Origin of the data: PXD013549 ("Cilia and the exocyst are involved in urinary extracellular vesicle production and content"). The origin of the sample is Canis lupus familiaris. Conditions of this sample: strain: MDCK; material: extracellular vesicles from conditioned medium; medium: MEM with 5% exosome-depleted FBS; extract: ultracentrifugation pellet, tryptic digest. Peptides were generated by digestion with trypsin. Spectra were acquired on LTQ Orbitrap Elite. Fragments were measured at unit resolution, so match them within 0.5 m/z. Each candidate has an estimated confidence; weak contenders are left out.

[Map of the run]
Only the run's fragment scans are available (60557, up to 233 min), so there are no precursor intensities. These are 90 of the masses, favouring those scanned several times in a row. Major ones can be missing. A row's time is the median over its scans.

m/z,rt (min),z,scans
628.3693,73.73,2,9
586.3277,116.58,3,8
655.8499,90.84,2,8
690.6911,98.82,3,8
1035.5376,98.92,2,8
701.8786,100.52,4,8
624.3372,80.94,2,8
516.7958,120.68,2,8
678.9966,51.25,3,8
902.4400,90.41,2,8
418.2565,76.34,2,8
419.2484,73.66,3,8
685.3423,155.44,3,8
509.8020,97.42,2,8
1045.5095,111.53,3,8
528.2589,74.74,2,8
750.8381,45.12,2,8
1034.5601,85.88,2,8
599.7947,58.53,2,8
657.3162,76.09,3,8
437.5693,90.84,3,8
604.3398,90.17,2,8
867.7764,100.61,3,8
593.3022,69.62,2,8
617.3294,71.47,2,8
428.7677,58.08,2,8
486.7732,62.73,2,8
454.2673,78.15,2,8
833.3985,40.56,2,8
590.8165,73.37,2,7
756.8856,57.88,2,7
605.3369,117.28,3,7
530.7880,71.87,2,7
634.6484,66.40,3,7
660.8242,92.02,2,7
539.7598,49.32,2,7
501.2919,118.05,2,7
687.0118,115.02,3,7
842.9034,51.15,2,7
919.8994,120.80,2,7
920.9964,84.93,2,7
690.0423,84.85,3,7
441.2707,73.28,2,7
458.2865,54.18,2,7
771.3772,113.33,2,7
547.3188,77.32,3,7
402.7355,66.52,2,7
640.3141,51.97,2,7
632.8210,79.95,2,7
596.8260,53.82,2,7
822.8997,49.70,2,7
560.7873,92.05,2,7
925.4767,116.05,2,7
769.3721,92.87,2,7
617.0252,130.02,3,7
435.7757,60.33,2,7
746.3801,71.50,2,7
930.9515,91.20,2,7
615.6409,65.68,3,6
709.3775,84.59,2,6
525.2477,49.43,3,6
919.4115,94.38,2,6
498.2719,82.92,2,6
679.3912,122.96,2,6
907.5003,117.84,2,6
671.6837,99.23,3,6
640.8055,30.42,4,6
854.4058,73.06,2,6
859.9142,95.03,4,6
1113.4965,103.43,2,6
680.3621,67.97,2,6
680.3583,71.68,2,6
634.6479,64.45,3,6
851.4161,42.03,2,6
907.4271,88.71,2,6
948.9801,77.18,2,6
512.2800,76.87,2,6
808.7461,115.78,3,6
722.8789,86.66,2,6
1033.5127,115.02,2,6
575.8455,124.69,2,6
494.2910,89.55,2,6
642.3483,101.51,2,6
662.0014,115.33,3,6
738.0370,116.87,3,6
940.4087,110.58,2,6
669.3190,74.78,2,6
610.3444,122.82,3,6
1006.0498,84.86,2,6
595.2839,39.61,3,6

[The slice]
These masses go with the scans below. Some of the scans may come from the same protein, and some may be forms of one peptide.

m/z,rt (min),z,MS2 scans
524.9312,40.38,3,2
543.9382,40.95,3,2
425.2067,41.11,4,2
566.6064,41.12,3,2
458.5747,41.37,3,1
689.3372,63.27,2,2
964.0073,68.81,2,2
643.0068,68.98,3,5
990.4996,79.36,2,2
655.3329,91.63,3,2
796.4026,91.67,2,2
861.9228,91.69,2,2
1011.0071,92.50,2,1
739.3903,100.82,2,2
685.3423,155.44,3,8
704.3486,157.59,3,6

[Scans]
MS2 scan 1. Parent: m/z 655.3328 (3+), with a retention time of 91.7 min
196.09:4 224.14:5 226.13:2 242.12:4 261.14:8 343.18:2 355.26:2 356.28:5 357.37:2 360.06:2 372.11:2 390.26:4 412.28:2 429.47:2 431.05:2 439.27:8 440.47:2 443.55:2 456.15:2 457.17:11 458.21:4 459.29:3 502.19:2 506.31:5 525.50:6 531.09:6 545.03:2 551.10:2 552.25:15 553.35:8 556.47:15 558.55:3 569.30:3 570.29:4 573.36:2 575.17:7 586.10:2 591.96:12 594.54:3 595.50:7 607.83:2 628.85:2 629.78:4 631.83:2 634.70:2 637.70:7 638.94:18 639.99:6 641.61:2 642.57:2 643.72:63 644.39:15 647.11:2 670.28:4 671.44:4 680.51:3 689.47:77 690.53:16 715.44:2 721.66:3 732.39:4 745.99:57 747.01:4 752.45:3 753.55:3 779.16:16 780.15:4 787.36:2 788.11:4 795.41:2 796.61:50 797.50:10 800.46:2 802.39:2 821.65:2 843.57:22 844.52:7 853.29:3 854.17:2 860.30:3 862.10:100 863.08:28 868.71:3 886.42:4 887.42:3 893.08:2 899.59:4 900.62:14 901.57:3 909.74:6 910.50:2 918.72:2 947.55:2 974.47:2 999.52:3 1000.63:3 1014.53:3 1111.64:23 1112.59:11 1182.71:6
Explained peaks:
y2 +NK	261.14
y3 +E	390.26
y6 +ARD	732.39
y7 +Q	860.30
y8 +S	947.55
y10^2 +EL	595.50
y11^2 +S	638.94
y12^2 +T	689.47
y13^2 +L	745.99
y14^2 +T	796.61
y15^2 +M	862.10
b2 +QL	242.12
y5-NH3	644.39
b2-H2O	224.14
b3-H2O	355.26
b4-NH3	457.17
b5-NH3	570.29
b12-H2O^2	643.72
b14-H2O^2	779.16
b16-H2O^2	900.62
b4-NH3 M+1	458.21
Proposed peptides:
1) QLMTLTSELSQARDENK	99%

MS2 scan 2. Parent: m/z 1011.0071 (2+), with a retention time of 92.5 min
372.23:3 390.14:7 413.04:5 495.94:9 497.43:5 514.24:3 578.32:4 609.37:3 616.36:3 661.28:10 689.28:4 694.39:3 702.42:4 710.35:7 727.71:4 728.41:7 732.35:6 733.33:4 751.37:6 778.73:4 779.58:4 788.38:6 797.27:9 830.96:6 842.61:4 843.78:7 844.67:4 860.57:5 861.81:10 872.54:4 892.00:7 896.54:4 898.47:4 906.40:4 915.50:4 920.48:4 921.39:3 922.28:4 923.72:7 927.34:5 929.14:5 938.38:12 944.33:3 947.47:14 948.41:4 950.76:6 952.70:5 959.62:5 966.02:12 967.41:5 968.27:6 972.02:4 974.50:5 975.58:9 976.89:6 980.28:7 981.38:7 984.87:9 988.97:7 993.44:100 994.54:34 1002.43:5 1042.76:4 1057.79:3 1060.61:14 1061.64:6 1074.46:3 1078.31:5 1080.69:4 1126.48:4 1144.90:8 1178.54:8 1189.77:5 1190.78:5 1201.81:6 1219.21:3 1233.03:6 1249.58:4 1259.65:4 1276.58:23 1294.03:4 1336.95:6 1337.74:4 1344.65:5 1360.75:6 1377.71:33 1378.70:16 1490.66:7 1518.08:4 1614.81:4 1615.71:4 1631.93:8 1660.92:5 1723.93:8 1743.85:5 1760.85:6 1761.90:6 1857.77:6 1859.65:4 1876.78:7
Relative to scan 1, this peptide measures about 57.02 Da heavier. Shared peaks include scan 1's y3, y6, y7, y8 and y15^2.
Explained peaks:
y3 +ENK	390.14
y5 +RD	661.28
y6 +A	732.35
y7 +Q	860.57
y8 +S	947.47
y9 +L	1060.61
y11 +SE	1276.58
y12 +T	1377.71
y13 +L	1490.66
y15^2 +MT	861.81
b9	1074.46
b14	1631.93
b15 +E	1760.85
b16^2 +N	938.38
y3-H2O	372.23
y11-NH3	1259.65
b4-NH3	514.24
b6-NH3	728.41
b14-NH3	1614.81
b15-NH3	1743.85
a5	616.36
y8 M+1	948.41
y9 M+1	1061.64
y12 M+1	1378.70
b14-NH3 M+1	1615.71
b15 M+1	1761.90
Proposed peptides:
1) (cam)-QLMTLTSELSQARDENK	55%
2) QLM(cam)TLTSELSQARDENK	10%

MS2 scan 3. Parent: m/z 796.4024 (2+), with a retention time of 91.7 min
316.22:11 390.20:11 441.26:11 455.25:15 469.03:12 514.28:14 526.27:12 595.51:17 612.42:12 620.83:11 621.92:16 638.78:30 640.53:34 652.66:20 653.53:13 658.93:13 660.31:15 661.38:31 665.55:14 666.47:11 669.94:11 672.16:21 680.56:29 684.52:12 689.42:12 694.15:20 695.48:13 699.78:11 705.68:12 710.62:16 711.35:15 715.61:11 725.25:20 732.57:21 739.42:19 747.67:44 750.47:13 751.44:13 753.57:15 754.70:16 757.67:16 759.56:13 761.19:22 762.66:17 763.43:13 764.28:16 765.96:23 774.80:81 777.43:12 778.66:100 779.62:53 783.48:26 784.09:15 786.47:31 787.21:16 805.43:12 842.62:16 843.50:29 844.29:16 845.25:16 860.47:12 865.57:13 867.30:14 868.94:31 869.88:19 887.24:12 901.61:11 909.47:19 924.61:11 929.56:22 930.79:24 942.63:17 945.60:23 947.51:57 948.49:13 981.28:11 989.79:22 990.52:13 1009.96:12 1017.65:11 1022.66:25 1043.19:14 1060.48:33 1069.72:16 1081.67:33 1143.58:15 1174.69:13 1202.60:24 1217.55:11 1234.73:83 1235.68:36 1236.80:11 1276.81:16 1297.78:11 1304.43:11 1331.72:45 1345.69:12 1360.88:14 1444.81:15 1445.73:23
Compared with scan 1, this peptide measures about 372.19 Da lighter. The peaks in common include scan 1's y3, y8, y10^2 and y12^2.
Explained peaks:
y3 +ENK	390.20
y5 +RD	661.38
y8 +SQA	947.51
y9 +L	1060.48
y10^2 +E	595.51
y12^2 +TS	689.42
b3 +TLT	316.22
b11	1202.60
b12 +E	1331.72
b13 +N	1445.73
b5-H2O	514.28
b8-NH3	843.50
y7 or b8	860.47
y8 M+1	948.49
Proposed peptides:
1) TLTSELSQARDENK	99%

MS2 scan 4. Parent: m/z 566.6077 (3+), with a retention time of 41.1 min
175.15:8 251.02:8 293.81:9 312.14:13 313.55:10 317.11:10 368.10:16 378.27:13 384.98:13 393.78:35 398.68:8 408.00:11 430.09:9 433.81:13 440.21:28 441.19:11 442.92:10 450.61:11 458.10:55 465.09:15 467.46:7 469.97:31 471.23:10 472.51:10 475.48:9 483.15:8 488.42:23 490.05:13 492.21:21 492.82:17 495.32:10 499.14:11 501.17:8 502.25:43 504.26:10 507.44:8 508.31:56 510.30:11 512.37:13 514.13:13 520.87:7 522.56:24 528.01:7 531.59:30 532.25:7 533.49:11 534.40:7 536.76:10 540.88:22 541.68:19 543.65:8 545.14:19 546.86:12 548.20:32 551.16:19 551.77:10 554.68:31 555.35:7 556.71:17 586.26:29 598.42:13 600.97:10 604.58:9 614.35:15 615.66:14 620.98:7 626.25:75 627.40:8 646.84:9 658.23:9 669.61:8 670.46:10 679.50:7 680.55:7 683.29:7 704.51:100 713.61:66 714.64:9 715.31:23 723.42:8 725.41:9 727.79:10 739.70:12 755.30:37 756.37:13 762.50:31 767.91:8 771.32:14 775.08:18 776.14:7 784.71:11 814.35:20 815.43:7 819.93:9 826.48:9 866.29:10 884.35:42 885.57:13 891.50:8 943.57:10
Explained peaks:
y1 +R	175.15
y2 +H	312.14
y3 +Q	440.21
y4 +W	626.25
y5 +E	755.30
y6 +E	884.35
y6^2	442.92
y7^2 +V	492.21
y8^2 +E	556.71
y9^2 +D	614.35
y11^2 +K(cam)E	771.32
b3 +RK(cam)E	471.23
b4 +D	586.26
b4^2	293.81
b5 +E	715.31
b6 +V	814.35
b8^2 +EE	536.76
b11^2 +WQH	762.50
y7-H2O^2	483.15
b6-H2O^2	398.68
y3 M+1	441.19
y4 M+1	627.40
y5 M+1	756.37
b6 M+1	815.43
Proposed peptides:
1) RK(cam)EDEVEEWQHR	40%
2) (cam)-RKEDEVEEWQHR	15%
3) RKE(cam)DEVEEWQHR	15%

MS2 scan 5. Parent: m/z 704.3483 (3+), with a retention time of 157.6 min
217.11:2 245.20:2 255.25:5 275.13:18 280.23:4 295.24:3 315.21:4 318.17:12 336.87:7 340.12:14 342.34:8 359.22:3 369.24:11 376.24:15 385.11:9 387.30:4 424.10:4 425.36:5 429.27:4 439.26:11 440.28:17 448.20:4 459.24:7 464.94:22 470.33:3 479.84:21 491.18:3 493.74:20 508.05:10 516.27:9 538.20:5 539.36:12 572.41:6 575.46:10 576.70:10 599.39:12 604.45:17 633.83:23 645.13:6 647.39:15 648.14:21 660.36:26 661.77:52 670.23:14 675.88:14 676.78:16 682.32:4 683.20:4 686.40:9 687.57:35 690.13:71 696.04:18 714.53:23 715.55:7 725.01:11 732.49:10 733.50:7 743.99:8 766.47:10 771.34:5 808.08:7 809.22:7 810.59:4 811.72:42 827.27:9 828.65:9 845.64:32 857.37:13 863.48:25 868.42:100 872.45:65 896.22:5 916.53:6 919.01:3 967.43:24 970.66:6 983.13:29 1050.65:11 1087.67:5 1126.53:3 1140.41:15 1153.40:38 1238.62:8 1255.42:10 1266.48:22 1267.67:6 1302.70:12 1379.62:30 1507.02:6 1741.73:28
Explained peaks:
y2 +QK	275.13
y3 +T	376.24
y4^2 +I	245.20
y6 +QD	732.49
y7 +I	845.64
y8^2 +L	479.84
y9 +E	1087.67
y15^2	872.45
b9	1153.40
b10 +L	1266.48
b10^2	633.83
b11 +I	1379.62
b11^2	690.13
b13^2 +QD	811.72
b14^2 +I	868.42
b15^2 +T	919.01
b16^2 +Q	983.13
y3-NH3	359.22
y15-H2O^2	863.48
a2	340.12
b10 M+1	1267.67
Proposed peptides:
1) (cam)-FYPEDVSEELIQDITQK	70%

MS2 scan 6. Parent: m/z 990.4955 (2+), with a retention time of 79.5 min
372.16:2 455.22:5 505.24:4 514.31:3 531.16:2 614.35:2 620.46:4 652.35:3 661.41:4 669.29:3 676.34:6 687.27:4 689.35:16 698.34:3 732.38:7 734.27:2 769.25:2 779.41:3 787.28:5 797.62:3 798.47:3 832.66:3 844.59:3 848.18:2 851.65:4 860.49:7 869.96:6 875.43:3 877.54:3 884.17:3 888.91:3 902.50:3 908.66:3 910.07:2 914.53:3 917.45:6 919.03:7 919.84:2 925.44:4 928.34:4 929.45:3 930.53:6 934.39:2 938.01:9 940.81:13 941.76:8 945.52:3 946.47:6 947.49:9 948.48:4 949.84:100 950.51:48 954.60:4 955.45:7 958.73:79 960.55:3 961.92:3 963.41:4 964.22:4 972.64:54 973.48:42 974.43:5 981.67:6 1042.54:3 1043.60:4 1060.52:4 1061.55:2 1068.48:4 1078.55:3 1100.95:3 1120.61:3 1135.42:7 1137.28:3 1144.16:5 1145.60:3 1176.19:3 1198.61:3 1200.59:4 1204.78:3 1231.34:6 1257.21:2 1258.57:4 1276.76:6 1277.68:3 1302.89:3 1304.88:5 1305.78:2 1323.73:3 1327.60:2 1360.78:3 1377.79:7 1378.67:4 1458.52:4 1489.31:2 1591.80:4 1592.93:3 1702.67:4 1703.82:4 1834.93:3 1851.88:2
Relative to scan 1, this peptide measures about 16.00 Da heavier. Shared peaks include scan 1's y6, y7, y8 and y12^2. Shifted by that mass, divided by the ion's charge: scan 1's y15^2 to 869.96.
Explained peaks:
y4	505.24
y5 +R	661.41
y6 +A	732.38
y7 +Q	860.49
y8 +S	947.49
y9 +L	1060.52
y11 +SE	1276.76
y12 +T	1377.79
y12^2	689.35
y14 +TL	1591.80
y15^2 +M(ox)	869.96
y16 +L	1851.88
b10	1120.61
y8-NH3	930.53
y9-H2O	1042.54
y9-NH3	1043.60
y11-H2O	1258.57
y12-NH3	1360.78
y16-NH3	1834.93
b8-H2O	902.50
a6	676.34
y8 M+1	948.48
y9 M+1	1061.55
y11 M+1	1277.68
y12 M+1	1378.67
y14 M+1	1592.93
Proposed peptides:
1) QLM(ox)TLTSELSQARDENK	99%

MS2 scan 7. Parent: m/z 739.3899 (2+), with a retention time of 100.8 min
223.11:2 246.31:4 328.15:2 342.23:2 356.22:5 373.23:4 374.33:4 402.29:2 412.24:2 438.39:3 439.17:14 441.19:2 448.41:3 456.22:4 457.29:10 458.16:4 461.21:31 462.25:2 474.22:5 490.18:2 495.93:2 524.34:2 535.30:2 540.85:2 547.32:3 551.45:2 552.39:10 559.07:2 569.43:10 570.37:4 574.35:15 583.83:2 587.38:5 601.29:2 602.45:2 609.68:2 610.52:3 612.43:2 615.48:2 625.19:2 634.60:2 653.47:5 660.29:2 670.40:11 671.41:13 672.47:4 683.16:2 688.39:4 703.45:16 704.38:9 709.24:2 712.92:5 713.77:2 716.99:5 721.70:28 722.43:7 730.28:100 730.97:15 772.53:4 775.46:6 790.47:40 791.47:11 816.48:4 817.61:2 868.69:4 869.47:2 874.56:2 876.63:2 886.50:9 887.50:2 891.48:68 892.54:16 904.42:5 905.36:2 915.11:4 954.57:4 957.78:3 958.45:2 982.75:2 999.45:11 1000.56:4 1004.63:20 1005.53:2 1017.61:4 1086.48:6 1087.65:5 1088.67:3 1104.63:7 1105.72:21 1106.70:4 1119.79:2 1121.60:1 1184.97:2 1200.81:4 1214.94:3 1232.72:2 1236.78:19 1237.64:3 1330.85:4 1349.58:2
Compared with scan 1, this peptide measures about 486.21 Da lighter. Moved by the same mass: that scan's y6 to 246.31 (y2 here), y7 to 374.33 (y3 here), y8 to 461.21 (y4 here).
Explained peaks:
y2 +AR	246.31
y3 +Q	374.33
y4 +S	461.21
y5 +L	574.35
y6 +E	703.45
y7 +S	790.47
y8 +T	891.48
y9 +L	1004.63
y10 +T	1105.72
y11 +M	1236.78
b3 +QLM	373.23
b4 +T	474.22
b5 +L	587.38
b6 +T	688.39
b7 +S	775.46
b8 +E	904.42
b9 +L	1017.61
b10 +S	1104.63
b11 +Q	1232.72
y7-H2O	772.53
b4-H2O	456.22
b4-NH3	457.29
b5-H2O	569.43
b6-H2O	670.40
b6-NH3	671.41
b8-H2O	886.50
b9-H2O	999.45
precursor-H2O^2	730.28
b4-NH3 M+1	458.16
y4 M+1	462.25
b6-NH3 M+1	672.47
y6 M+1	704.38
y7 M+1	791.47
y8 M+1	892.54
b8 M+1	905.36
y9 M+1	1005.53
y10 M+1	1106.70
y11 M+1	1237.64
Proposed peptides:
1) QLMTLTSELSQAR	99%

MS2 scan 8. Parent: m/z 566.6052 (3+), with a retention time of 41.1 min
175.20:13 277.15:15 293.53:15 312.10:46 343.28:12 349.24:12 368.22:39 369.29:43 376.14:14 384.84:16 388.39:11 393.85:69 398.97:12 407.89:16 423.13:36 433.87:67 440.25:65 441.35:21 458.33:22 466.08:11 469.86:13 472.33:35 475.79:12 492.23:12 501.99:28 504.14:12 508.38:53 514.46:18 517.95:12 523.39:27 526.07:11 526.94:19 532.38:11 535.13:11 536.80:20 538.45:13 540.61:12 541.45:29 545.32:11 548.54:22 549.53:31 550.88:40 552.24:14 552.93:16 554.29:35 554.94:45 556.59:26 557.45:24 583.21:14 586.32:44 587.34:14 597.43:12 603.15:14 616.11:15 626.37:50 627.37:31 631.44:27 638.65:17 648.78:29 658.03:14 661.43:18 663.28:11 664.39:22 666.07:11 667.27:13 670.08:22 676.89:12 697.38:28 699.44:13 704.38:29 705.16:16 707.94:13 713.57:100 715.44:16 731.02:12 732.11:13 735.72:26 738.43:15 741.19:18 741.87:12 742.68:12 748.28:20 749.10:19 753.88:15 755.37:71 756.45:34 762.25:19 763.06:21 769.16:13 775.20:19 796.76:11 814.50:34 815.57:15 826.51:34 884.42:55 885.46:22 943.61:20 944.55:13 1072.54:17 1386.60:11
Explained peaks:
y1 +R	175.20
y2 +H	312.10
y3 +Q	440.25
y4 +W	626.37
y5 +E	755.37
y6 +E	884.42
y7^2 +V	492.23
b4	586.32
b5 +E	715.44
b6 +V	814.50
b6^2	407.89
b7^2 +E	472.33
b8 +E	1072.54
b8^2	536.80
b10 +WQ	1386.60
b5-H2O	697.38
y3 M+1	441.35
b4 M+1	587.34
y5 M+1	756.45
b6 M+1	815.57
y6 M+1	885.46
Proposed peptides:
1) (cam)-RKEDEVEEWQHR	55%
2) RK(cam)EDEVEEWQHR	15%
3) RKED(cam)EVEEWQHR	10%
4) RKE(cam)DEVEEWQHR	5%

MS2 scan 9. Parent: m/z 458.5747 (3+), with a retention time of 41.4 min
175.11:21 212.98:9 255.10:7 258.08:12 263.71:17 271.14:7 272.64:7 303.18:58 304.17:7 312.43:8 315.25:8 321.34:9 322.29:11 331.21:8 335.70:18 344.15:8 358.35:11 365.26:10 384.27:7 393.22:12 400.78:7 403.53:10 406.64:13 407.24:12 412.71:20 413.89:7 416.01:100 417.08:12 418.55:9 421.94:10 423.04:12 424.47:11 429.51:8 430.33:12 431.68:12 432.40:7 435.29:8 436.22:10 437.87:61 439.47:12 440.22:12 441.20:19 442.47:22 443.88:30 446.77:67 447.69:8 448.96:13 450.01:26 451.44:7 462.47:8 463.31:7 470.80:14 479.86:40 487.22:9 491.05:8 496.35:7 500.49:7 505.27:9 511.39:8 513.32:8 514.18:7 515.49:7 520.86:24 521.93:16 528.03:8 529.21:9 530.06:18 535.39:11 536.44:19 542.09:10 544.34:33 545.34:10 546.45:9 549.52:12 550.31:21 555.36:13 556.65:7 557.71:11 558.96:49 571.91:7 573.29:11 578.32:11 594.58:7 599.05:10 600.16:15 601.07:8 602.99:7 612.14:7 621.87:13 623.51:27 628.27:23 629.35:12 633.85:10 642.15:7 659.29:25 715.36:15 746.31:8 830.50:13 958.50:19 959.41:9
Explained peaks:
y1 +R	175.11
y2 +Q	303.18
y4 +QI	544.34
y4^2	272.64
y5 +D	659.29
y6 +S	746.31
y7^2 +L	430.33
y9^2 +KE	558.96
y10^2 +E	623.51
b2 +(cam)-AE	258.08
b5 +KEL	628.27
b6 +S	715.36
b6^2	358.35
b8 +DQ	958.50
b8^2	479.86
b9^2 +I	536.44
a4	487.22
b7^2 or y10^3	416.01
y4 M+1	545.34
b5 M+1	629.35
b8 M+1	959.41
Proposed peptides:
1) (cam)-AEKELSDQIQR	80%
2) AE(cam)KELSDQIQR	5%

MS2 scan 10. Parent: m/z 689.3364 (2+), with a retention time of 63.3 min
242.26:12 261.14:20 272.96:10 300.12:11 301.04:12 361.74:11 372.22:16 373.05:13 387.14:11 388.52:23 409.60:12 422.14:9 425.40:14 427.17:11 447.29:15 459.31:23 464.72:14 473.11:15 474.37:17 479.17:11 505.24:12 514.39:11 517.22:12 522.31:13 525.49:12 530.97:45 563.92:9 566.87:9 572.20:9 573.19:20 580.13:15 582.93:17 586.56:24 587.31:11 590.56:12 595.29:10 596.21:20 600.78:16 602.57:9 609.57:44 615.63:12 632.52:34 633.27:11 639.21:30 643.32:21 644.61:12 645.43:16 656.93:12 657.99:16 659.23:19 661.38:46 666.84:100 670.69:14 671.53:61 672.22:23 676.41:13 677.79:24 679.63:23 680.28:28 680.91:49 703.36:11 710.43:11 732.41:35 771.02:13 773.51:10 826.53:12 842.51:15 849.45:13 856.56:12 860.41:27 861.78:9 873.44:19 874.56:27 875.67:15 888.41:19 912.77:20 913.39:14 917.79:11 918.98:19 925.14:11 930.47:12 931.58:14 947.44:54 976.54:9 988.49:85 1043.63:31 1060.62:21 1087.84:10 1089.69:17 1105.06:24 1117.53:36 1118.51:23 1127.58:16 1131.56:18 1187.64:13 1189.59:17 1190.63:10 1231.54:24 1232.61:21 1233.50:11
Against scan 3, this peptide measures about 214.13 Da lighter. Recurring here: scan 3's y5, y8 and y9. Moved by the same mass: scan 3's b11 to 988.49 (b9 here), b12 to 1117.53 (b10 here), b13 to 1231.54 (b11 here).
Explained peaks:
y2 +NK	261.14
y4 +DE	505.24
y5 +R	661.38
y6 +A	732.41
y7 +Q	860.41
y8 +S	947.44
y8^2	474.37
y9 +L	1060.62
y9^2	530.97
y10 +E	1189.59
b8	873.44
b9 +D	988.49
b10 +E	1117.53
b11 +N	1231.54
y3-H2O	372.22
y5-H2O	643.32
y8-NH3	930.47
b3-H2O	300.12
precursor-H2O^2	680.28
b10 M+1	1118.51
y10 M+1	1190.63
b11 M+1	1232.61
Proposed peptides:
1) TSELSQARDENK	99%

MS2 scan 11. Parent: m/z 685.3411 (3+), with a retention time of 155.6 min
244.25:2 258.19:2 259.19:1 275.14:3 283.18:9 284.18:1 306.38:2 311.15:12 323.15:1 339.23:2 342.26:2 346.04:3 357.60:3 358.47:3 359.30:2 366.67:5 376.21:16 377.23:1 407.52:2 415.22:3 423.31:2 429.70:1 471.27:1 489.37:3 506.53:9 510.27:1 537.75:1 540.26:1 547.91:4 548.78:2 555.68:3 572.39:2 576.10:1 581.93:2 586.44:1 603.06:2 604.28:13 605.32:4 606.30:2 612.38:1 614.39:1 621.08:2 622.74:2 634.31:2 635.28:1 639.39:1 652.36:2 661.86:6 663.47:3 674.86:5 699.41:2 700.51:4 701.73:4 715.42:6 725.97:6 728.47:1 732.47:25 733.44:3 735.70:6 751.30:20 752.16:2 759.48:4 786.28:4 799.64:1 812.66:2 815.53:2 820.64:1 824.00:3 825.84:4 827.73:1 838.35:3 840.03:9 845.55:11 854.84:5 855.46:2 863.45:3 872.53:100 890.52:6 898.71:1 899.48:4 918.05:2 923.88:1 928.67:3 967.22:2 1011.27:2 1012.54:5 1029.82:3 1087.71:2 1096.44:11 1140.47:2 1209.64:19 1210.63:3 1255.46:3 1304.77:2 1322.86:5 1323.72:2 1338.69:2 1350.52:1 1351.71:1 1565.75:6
Explained peaks:
y2 +QK	275.14
y3 +T	376.21
y4 +I	489.37
y5 +D	604.28
y6 +Q	732.47
y7 +I	845.55
y7^2	423.31
y9 +EL	1087.71
y13^2	759.48
y14^2 +E	824.00
y15^2 +P	872.53
b2 +FY	311.15
b6	751.30
b7 +S	838.35
b9 +EE	1096.44
b10 +L	1209.64
b11^2 +I	661.86
b12^2 +Q	725.97
b13 +D	1565.75
b14^2 +I	840.03
b15^2 +T	890.52
y6-NH3	715.42
a2	283.18
y3 M+1	377.23
b6 M+1	752.16
b10 M+1	1210.63
Proposed peptides:
1) FYPEDVSEELIQDITQK	99%

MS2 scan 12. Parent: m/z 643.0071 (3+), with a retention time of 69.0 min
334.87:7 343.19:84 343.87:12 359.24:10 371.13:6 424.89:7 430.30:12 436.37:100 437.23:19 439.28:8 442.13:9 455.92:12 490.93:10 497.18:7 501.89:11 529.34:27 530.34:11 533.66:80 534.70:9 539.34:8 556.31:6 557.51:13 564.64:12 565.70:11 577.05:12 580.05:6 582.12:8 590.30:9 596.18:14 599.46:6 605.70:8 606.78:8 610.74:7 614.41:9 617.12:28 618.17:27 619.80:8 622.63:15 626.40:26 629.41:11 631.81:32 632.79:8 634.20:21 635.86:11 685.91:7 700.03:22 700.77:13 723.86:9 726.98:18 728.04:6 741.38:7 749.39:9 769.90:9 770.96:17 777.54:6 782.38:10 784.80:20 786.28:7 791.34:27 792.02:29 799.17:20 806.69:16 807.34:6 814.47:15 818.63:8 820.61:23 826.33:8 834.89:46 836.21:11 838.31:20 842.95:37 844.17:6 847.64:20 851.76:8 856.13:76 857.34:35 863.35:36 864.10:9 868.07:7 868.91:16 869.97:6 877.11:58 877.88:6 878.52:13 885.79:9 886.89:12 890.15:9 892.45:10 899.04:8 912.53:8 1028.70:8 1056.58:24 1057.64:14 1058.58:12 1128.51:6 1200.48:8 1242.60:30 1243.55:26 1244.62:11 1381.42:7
Explained peaks:
y3 +ALR	359.24
y4 +A	430.30
y6^2 +RV	343.19
y8^2 +AD	436.37
y10^2 +LE	557.51
y13^3 +AER	490.93
y14^3 +E	533.66
b7	814.47
b9 +LE	1056.58
b10^2 +A	564.64
b11 +D	1242.60
b13^2 +RV	749.39
b15^2 +AA	820.61
b16^2 +L	877.11
b16-H2O^2	868.07
y5 or b5	529.34
b12^2 or y12^2	700.03
b9 M+1	1057.64
b11 M+1	1243.55
Proposed peptides:
1) AQEEAERLEADRVAALR	99%

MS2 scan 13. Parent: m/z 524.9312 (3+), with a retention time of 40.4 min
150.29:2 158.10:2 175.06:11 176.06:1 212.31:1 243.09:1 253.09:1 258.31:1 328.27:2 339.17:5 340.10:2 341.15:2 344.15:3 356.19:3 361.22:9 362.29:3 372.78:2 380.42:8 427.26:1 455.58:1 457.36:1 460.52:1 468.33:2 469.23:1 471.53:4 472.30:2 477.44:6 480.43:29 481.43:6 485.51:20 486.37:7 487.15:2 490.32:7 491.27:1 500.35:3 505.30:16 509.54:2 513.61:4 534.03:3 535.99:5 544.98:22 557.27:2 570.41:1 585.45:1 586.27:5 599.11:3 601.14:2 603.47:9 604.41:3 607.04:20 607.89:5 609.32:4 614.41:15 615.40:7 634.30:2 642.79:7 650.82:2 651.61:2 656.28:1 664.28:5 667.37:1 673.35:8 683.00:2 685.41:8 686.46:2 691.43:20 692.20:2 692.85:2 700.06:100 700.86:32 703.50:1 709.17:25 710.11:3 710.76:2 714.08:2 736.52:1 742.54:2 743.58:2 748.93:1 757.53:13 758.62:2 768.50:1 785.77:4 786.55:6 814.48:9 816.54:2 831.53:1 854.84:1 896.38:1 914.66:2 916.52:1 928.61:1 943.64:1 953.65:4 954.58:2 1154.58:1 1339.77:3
Explained peaks:
y1 +R	175.06
y3 +AD	361.22
y4 +E	490.32
y5 +L	603.47
y6^2 +R	380.42
y8^2 +AE	480.43
y9^2 +E	544.98
y10^2 +E	609.32
y11^2 +Q	673.35
y12^2 +A	709.17
b5	614.41
b6 +A	685.41
b7 +E	814.48
b10^2 +RLE	607.04
b12^2 +AD	700.06
y3-NH3	344.15
y9-H2O^2	535.99
b3-NH3	339.17
b4 or b8^2	485.51
y3 M+1	362.29
y4 M+1	491.27
y5 M+1	604.41
b5 M+1	615.40
b6 M+1	686.46
Proposed peptides:
1) RAQEEAERLEADR	99%

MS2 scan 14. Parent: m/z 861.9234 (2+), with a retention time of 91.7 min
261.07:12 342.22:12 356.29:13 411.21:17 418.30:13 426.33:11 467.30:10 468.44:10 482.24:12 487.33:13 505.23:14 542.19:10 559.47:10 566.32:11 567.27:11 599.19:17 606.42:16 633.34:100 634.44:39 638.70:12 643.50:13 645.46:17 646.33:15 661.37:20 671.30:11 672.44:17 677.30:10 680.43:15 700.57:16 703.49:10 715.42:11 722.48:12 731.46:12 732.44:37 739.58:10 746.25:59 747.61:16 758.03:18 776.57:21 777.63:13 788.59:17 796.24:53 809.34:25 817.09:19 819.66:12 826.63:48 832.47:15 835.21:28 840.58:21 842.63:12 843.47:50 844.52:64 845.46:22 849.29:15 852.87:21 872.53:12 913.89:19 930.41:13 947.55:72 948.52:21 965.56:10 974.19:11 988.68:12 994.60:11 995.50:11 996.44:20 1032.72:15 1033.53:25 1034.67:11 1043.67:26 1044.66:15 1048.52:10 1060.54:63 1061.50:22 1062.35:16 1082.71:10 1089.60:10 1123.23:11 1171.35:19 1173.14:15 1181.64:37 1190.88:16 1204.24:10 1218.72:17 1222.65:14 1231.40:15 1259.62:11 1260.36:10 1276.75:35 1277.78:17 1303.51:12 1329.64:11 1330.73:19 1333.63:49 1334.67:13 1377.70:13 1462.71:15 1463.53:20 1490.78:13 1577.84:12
Relative to scan 3, this peptide measures about 131.04 Da heavier. Recurring here: that scan's y5, y8 and y9. Shifted by that mass: that scan's b11 to 1333.63 (b12 here), b12 to 1462.71 (b13 here).
Explained peaks:
y2 +NK	261.07
y4 +DE	505.23
y5 +R	661.37
y6 +A	732.44
y8 +SQ	947.55
y9 +L	1060.54
y11 +SE	1276.75
y12 +T	1377.70
y13 +L	1490.78
y13^2	746.25
y14^2 +T	796.24
b7	776.57
b11	1218.72
b12 +D	1333.63
b13 +E	1462.71
y6-NH3	715.42
y7-NH3	843.47
y11-NH3	1259.62
b6-H2O	645.46
precursor-H2O^2	852.87
b7 M+1	777.63
y8 M+1	948.52
y9 M+1	1061.50
y11 M+1	1277.78
b12 M+1	1334.67
Proposed peptides:
1) MTLTSELSQARDENK	99%

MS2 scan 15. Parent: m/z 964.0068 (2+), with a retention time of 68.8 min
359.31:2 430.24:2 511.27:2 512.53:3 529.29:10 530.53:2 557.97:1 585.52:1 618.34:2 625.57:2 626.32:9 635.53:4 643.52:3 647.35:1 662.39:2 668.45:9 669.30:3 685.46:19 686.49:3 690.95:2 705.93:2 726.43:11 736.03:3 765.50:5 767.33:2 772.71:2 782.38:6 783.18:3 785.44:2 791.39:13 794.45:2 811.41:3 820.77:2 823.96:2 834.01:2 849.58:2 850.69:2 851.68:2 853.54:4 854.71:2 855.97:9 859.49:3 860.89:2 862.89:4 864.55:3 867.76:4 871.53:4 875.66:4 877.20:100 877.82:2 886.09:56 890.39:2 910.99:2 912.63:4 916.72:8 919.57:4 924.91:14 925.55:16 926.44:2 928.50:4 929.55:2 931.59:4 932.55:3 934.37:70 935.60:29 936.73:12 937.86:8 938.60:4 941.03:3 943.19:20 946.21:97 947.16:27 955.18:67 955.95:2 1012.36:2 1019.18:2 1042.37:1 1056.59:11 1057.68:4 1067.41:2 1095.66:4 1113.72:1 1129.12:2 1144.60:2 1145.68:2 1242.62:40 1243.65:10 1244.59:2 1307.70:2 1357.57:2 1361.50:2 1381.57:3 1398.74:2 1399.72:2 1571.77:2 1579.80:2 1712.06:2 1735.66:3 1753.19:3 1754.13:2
Same neutral mass as scan 12, in a different charge state and at about the same time. Recurring here: scan 12's b9, b11, b16^2 and y3.
Explained peaks:
y3 +ALR	359.31
y6 +RVA	685.46
y8 +AD	871.53
y11^2 +RLE	635.53
y15^2	864.55
y16^2 +Q	928.50
b5	529.29
b9	1056.59
b11 +AD	1242.62
b16^2	877.20
y6-NH3	668.45
y8-H2O	853.54
y10-H2O	1095.66
y11-H2O^2	626.32
y13-H2O^2	726.43
y16-H2O^2	919.57
b5-H2O	511.27
precursor-H2O^2	955.18
y6-NH3 M+1	669.30
y6 M+1	686.49
y8-H2O M+1	854.71
b9 M+1	1057.68
b11 M+1	1243.65
Proposed peptides:
1) AQEEAERLEADRVAALR	99%

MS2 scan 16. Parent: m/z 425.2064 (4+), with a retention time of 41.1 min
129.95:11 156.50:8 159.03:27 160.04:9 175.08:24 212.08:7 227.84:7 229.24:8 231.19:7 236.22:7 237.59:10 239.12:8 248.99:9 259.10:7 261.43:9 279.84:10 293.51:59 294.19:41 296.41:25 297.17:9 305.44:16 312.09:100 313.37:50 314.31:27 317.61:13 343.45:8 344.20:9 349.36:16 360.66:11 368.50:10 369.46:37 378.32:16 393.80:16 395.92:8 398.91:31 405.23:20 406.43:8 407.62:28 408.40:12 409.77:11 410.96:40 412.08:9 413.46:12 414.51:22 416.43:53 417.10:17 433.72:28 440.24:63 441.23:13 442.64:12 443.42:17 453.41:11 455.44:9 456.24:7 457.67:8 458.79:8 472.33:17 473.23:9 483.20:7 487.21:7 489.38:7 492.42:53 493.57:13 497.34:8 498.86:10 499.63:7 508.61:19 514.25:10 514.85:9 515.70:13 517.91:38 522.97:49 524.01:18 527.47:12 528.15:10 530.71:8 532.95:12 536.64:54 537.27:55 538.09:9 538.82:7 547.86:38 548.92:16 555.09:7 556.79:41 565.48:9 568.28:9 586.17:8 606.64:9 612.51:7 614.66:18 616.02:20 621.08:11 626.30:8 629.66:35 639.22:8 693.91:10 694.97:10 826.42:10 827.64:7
Explained peaks:
y1 +R	175.08
y2 +H	312.09
y3 +Q	440.24
y4 +W	626.30
y6^2 +EE	442.64
y7^2 +V	492.42
y8^2 +E	556.79
b3^2 +(cam)-RKE	236.22
b4 +D	586.17
b4^2	293.51
b6^2 +EV	407.62
b7^2 +E	472.33
b8^2 +E	536.64
b9^2 +W	629.66
b10^2 +Q	693.91
y7-H2O^2	483.20
b4-H2O	568.28
b6-H2O^2	398.91
W immonium	159.03
y3 M+1	441.23
Proposed peptides:
1) (cam)-RKEDEVEEWQHR	55%
2) RK(cam)EDEVEEWQHR	10%

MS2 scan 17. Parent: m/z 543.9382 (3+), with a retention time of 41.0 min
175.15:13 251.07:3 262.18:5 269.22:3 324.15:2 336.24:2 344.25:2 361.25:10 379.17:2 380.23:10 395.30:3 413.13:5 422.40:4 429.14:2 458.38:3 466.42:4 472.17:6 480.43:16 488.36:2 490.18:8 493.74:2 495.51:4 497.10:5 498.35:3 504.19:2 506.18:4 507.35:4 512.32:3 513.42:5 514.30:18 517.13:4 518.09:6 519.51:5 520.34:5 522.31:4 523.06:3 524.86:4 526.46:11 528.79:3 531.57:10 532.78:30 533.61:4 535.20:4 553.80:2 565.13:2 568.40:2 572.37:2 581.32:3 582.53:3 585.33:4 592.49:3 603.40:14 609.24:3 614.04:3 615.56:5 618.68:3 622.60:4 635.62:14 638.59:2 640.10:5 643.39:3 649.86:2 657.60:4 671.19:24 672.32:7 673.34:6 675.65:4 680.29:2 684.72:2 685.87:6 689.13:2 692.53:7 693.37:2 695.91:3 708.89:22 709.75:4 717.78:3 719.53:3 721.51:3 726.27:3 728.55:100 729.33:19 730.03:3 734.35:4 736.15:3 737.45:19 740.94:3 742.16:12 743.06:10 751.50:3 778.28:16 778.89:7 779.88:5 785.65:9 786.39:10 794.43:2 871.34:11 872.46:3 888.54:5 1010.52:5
Relative to scan 13, this peptide measures about 57.02 Da heavier. The peaks in common include that scan's y1, y3, y4, y5, y6^2, y8^2 and y12^2. Moved by the same mass, divided by the ion's charge: scan 13's b5 to 671.19, b6 to 742.16, b7 to 871.34, b10^2 to 635.62, b12^2 to 728.55.
Explained peaks:
y1 +R	175.15
y3 +AD	361.25
y4 +E	490.18
y5 +L	603.40
y6^2 +R	380.23
y7 +E	888.54
y8^2 +A	480.43
y12^2	708.89
b3 +(cam)-RAQ	413.13
b5 +EE	671.19
b6 +A	742.16
b7 +E	871.34
b10^2 +RLE	635.62
b12^2 +AD	728.55
b8^2 or a4	514.30
b5 M+1	672.32
b7 M+1	872.46
Proposed peptides:
1) (cam)-RAQEEAERLEADR	70%

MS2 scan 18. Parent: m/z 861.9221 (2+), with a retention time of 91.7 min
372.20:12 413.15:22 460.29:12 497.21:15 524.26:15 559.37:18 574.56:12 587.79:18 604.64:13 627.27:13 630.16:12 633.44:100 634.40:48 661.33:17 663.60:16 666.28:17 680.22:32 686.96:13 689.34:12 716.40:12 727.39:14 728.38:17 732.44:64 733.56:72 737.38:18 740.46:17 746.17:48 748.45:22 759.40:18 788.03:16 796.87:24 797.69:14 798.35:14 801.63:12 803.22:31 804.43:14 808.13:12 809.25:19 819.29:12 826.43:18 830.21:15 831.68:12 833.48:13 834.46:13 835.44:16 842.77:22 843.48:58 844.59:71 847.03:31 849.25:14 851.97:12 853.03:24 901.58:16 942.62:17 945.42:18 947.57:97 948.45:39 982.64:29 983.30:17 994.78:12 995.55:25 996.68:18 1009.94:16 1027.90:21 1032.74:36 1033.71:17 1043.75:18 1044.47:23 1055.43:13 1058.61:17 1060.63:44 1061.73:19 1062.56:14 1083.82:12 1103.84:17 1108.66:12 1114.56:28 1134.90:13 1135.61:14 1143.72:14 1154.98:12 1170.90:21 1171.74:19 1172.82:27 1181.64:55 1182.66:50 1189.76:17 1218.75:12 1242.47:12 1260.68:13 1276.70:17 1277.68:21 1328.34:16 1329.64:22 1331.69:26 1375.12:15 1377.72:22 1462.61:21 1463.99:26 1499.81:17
The same precursor as scan 14 and at about the same time. Recurring here: that scan's b13, y5, y6, y8, y9, y11, y12 and y13^2.
Explained peaks:
y5	661.33
y6 +A	732.44
y8 +SQ	947.57
y9 +L	1060.63
y10 +E	1189.76
y11 +S	1276.70
y12 +T	1377.72
y13^2 +L	746.17
b11	1218.75
b13 +DE	1462.61
b10-H2O	1044.47
precursor-H2O^2	853.03
y8 M+1	948.45
y9 M+1	1061.73
Proposed peptides:
1) MTLTSELSQARDENK	99%

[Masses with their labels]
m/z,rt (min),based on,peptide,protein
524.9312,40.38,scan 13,RAQEEAERLEADR,EZR
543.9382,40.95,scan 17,(cam)-RAQEEAERLEADR (uncertain),"EZR, if the peptide is right"
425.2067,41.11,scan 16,(cam)-RKEDEVEEWQHR (uncertain),"EZR, if the peptide is right"
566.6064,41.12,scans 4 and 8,(cam)-RKEDEVEEWQHR (site uncertain),EZR
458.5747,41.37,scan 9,(cam)-AEKELSDQIQR (site uncertain),EZR
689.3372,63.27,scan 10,TSELSQARDENK,EZR
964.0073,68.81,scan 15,AQEEAERLEADRVAALR,EZR
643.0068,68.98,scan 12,AQEEAERLEADRVAALR,EZR
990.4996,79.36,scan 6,QLM(ox)TLTSELSQARDENK,EZR
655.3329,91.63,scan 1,QLMTLTSELSQARDENK,EZR
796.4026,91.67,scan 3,TLTSELSQARDENK,EZR
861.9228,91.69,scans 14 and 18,MTLTSELSQARDENK,EZR
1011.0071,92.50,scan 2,(cam)-QLMTLTSELSQARDENK (uncertain),"EZR, if the peptide is right"
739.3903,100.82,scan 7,QLMTLTSELSQAR,EZR
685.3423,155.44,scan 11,FYPEDVSEELIQDITQK,EZR
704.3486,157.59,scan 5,(cam)-FYPEDVSEELIQDITQK (uncertain),"EZR, if the peptide is right"

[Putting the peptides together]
- Scans 1, 3, 6, 7, 8, 9, 10, 11, 12, 13, 14, 15 and 18: 10 peptides of Ezrin (EZR, A0A8C0NG72). These scans cover residues 84-100, 361-371, 381-398, 437-448 and 530-546 of its 589 residues. Scans 2, 4, 5, 16 and 17 may belong here too.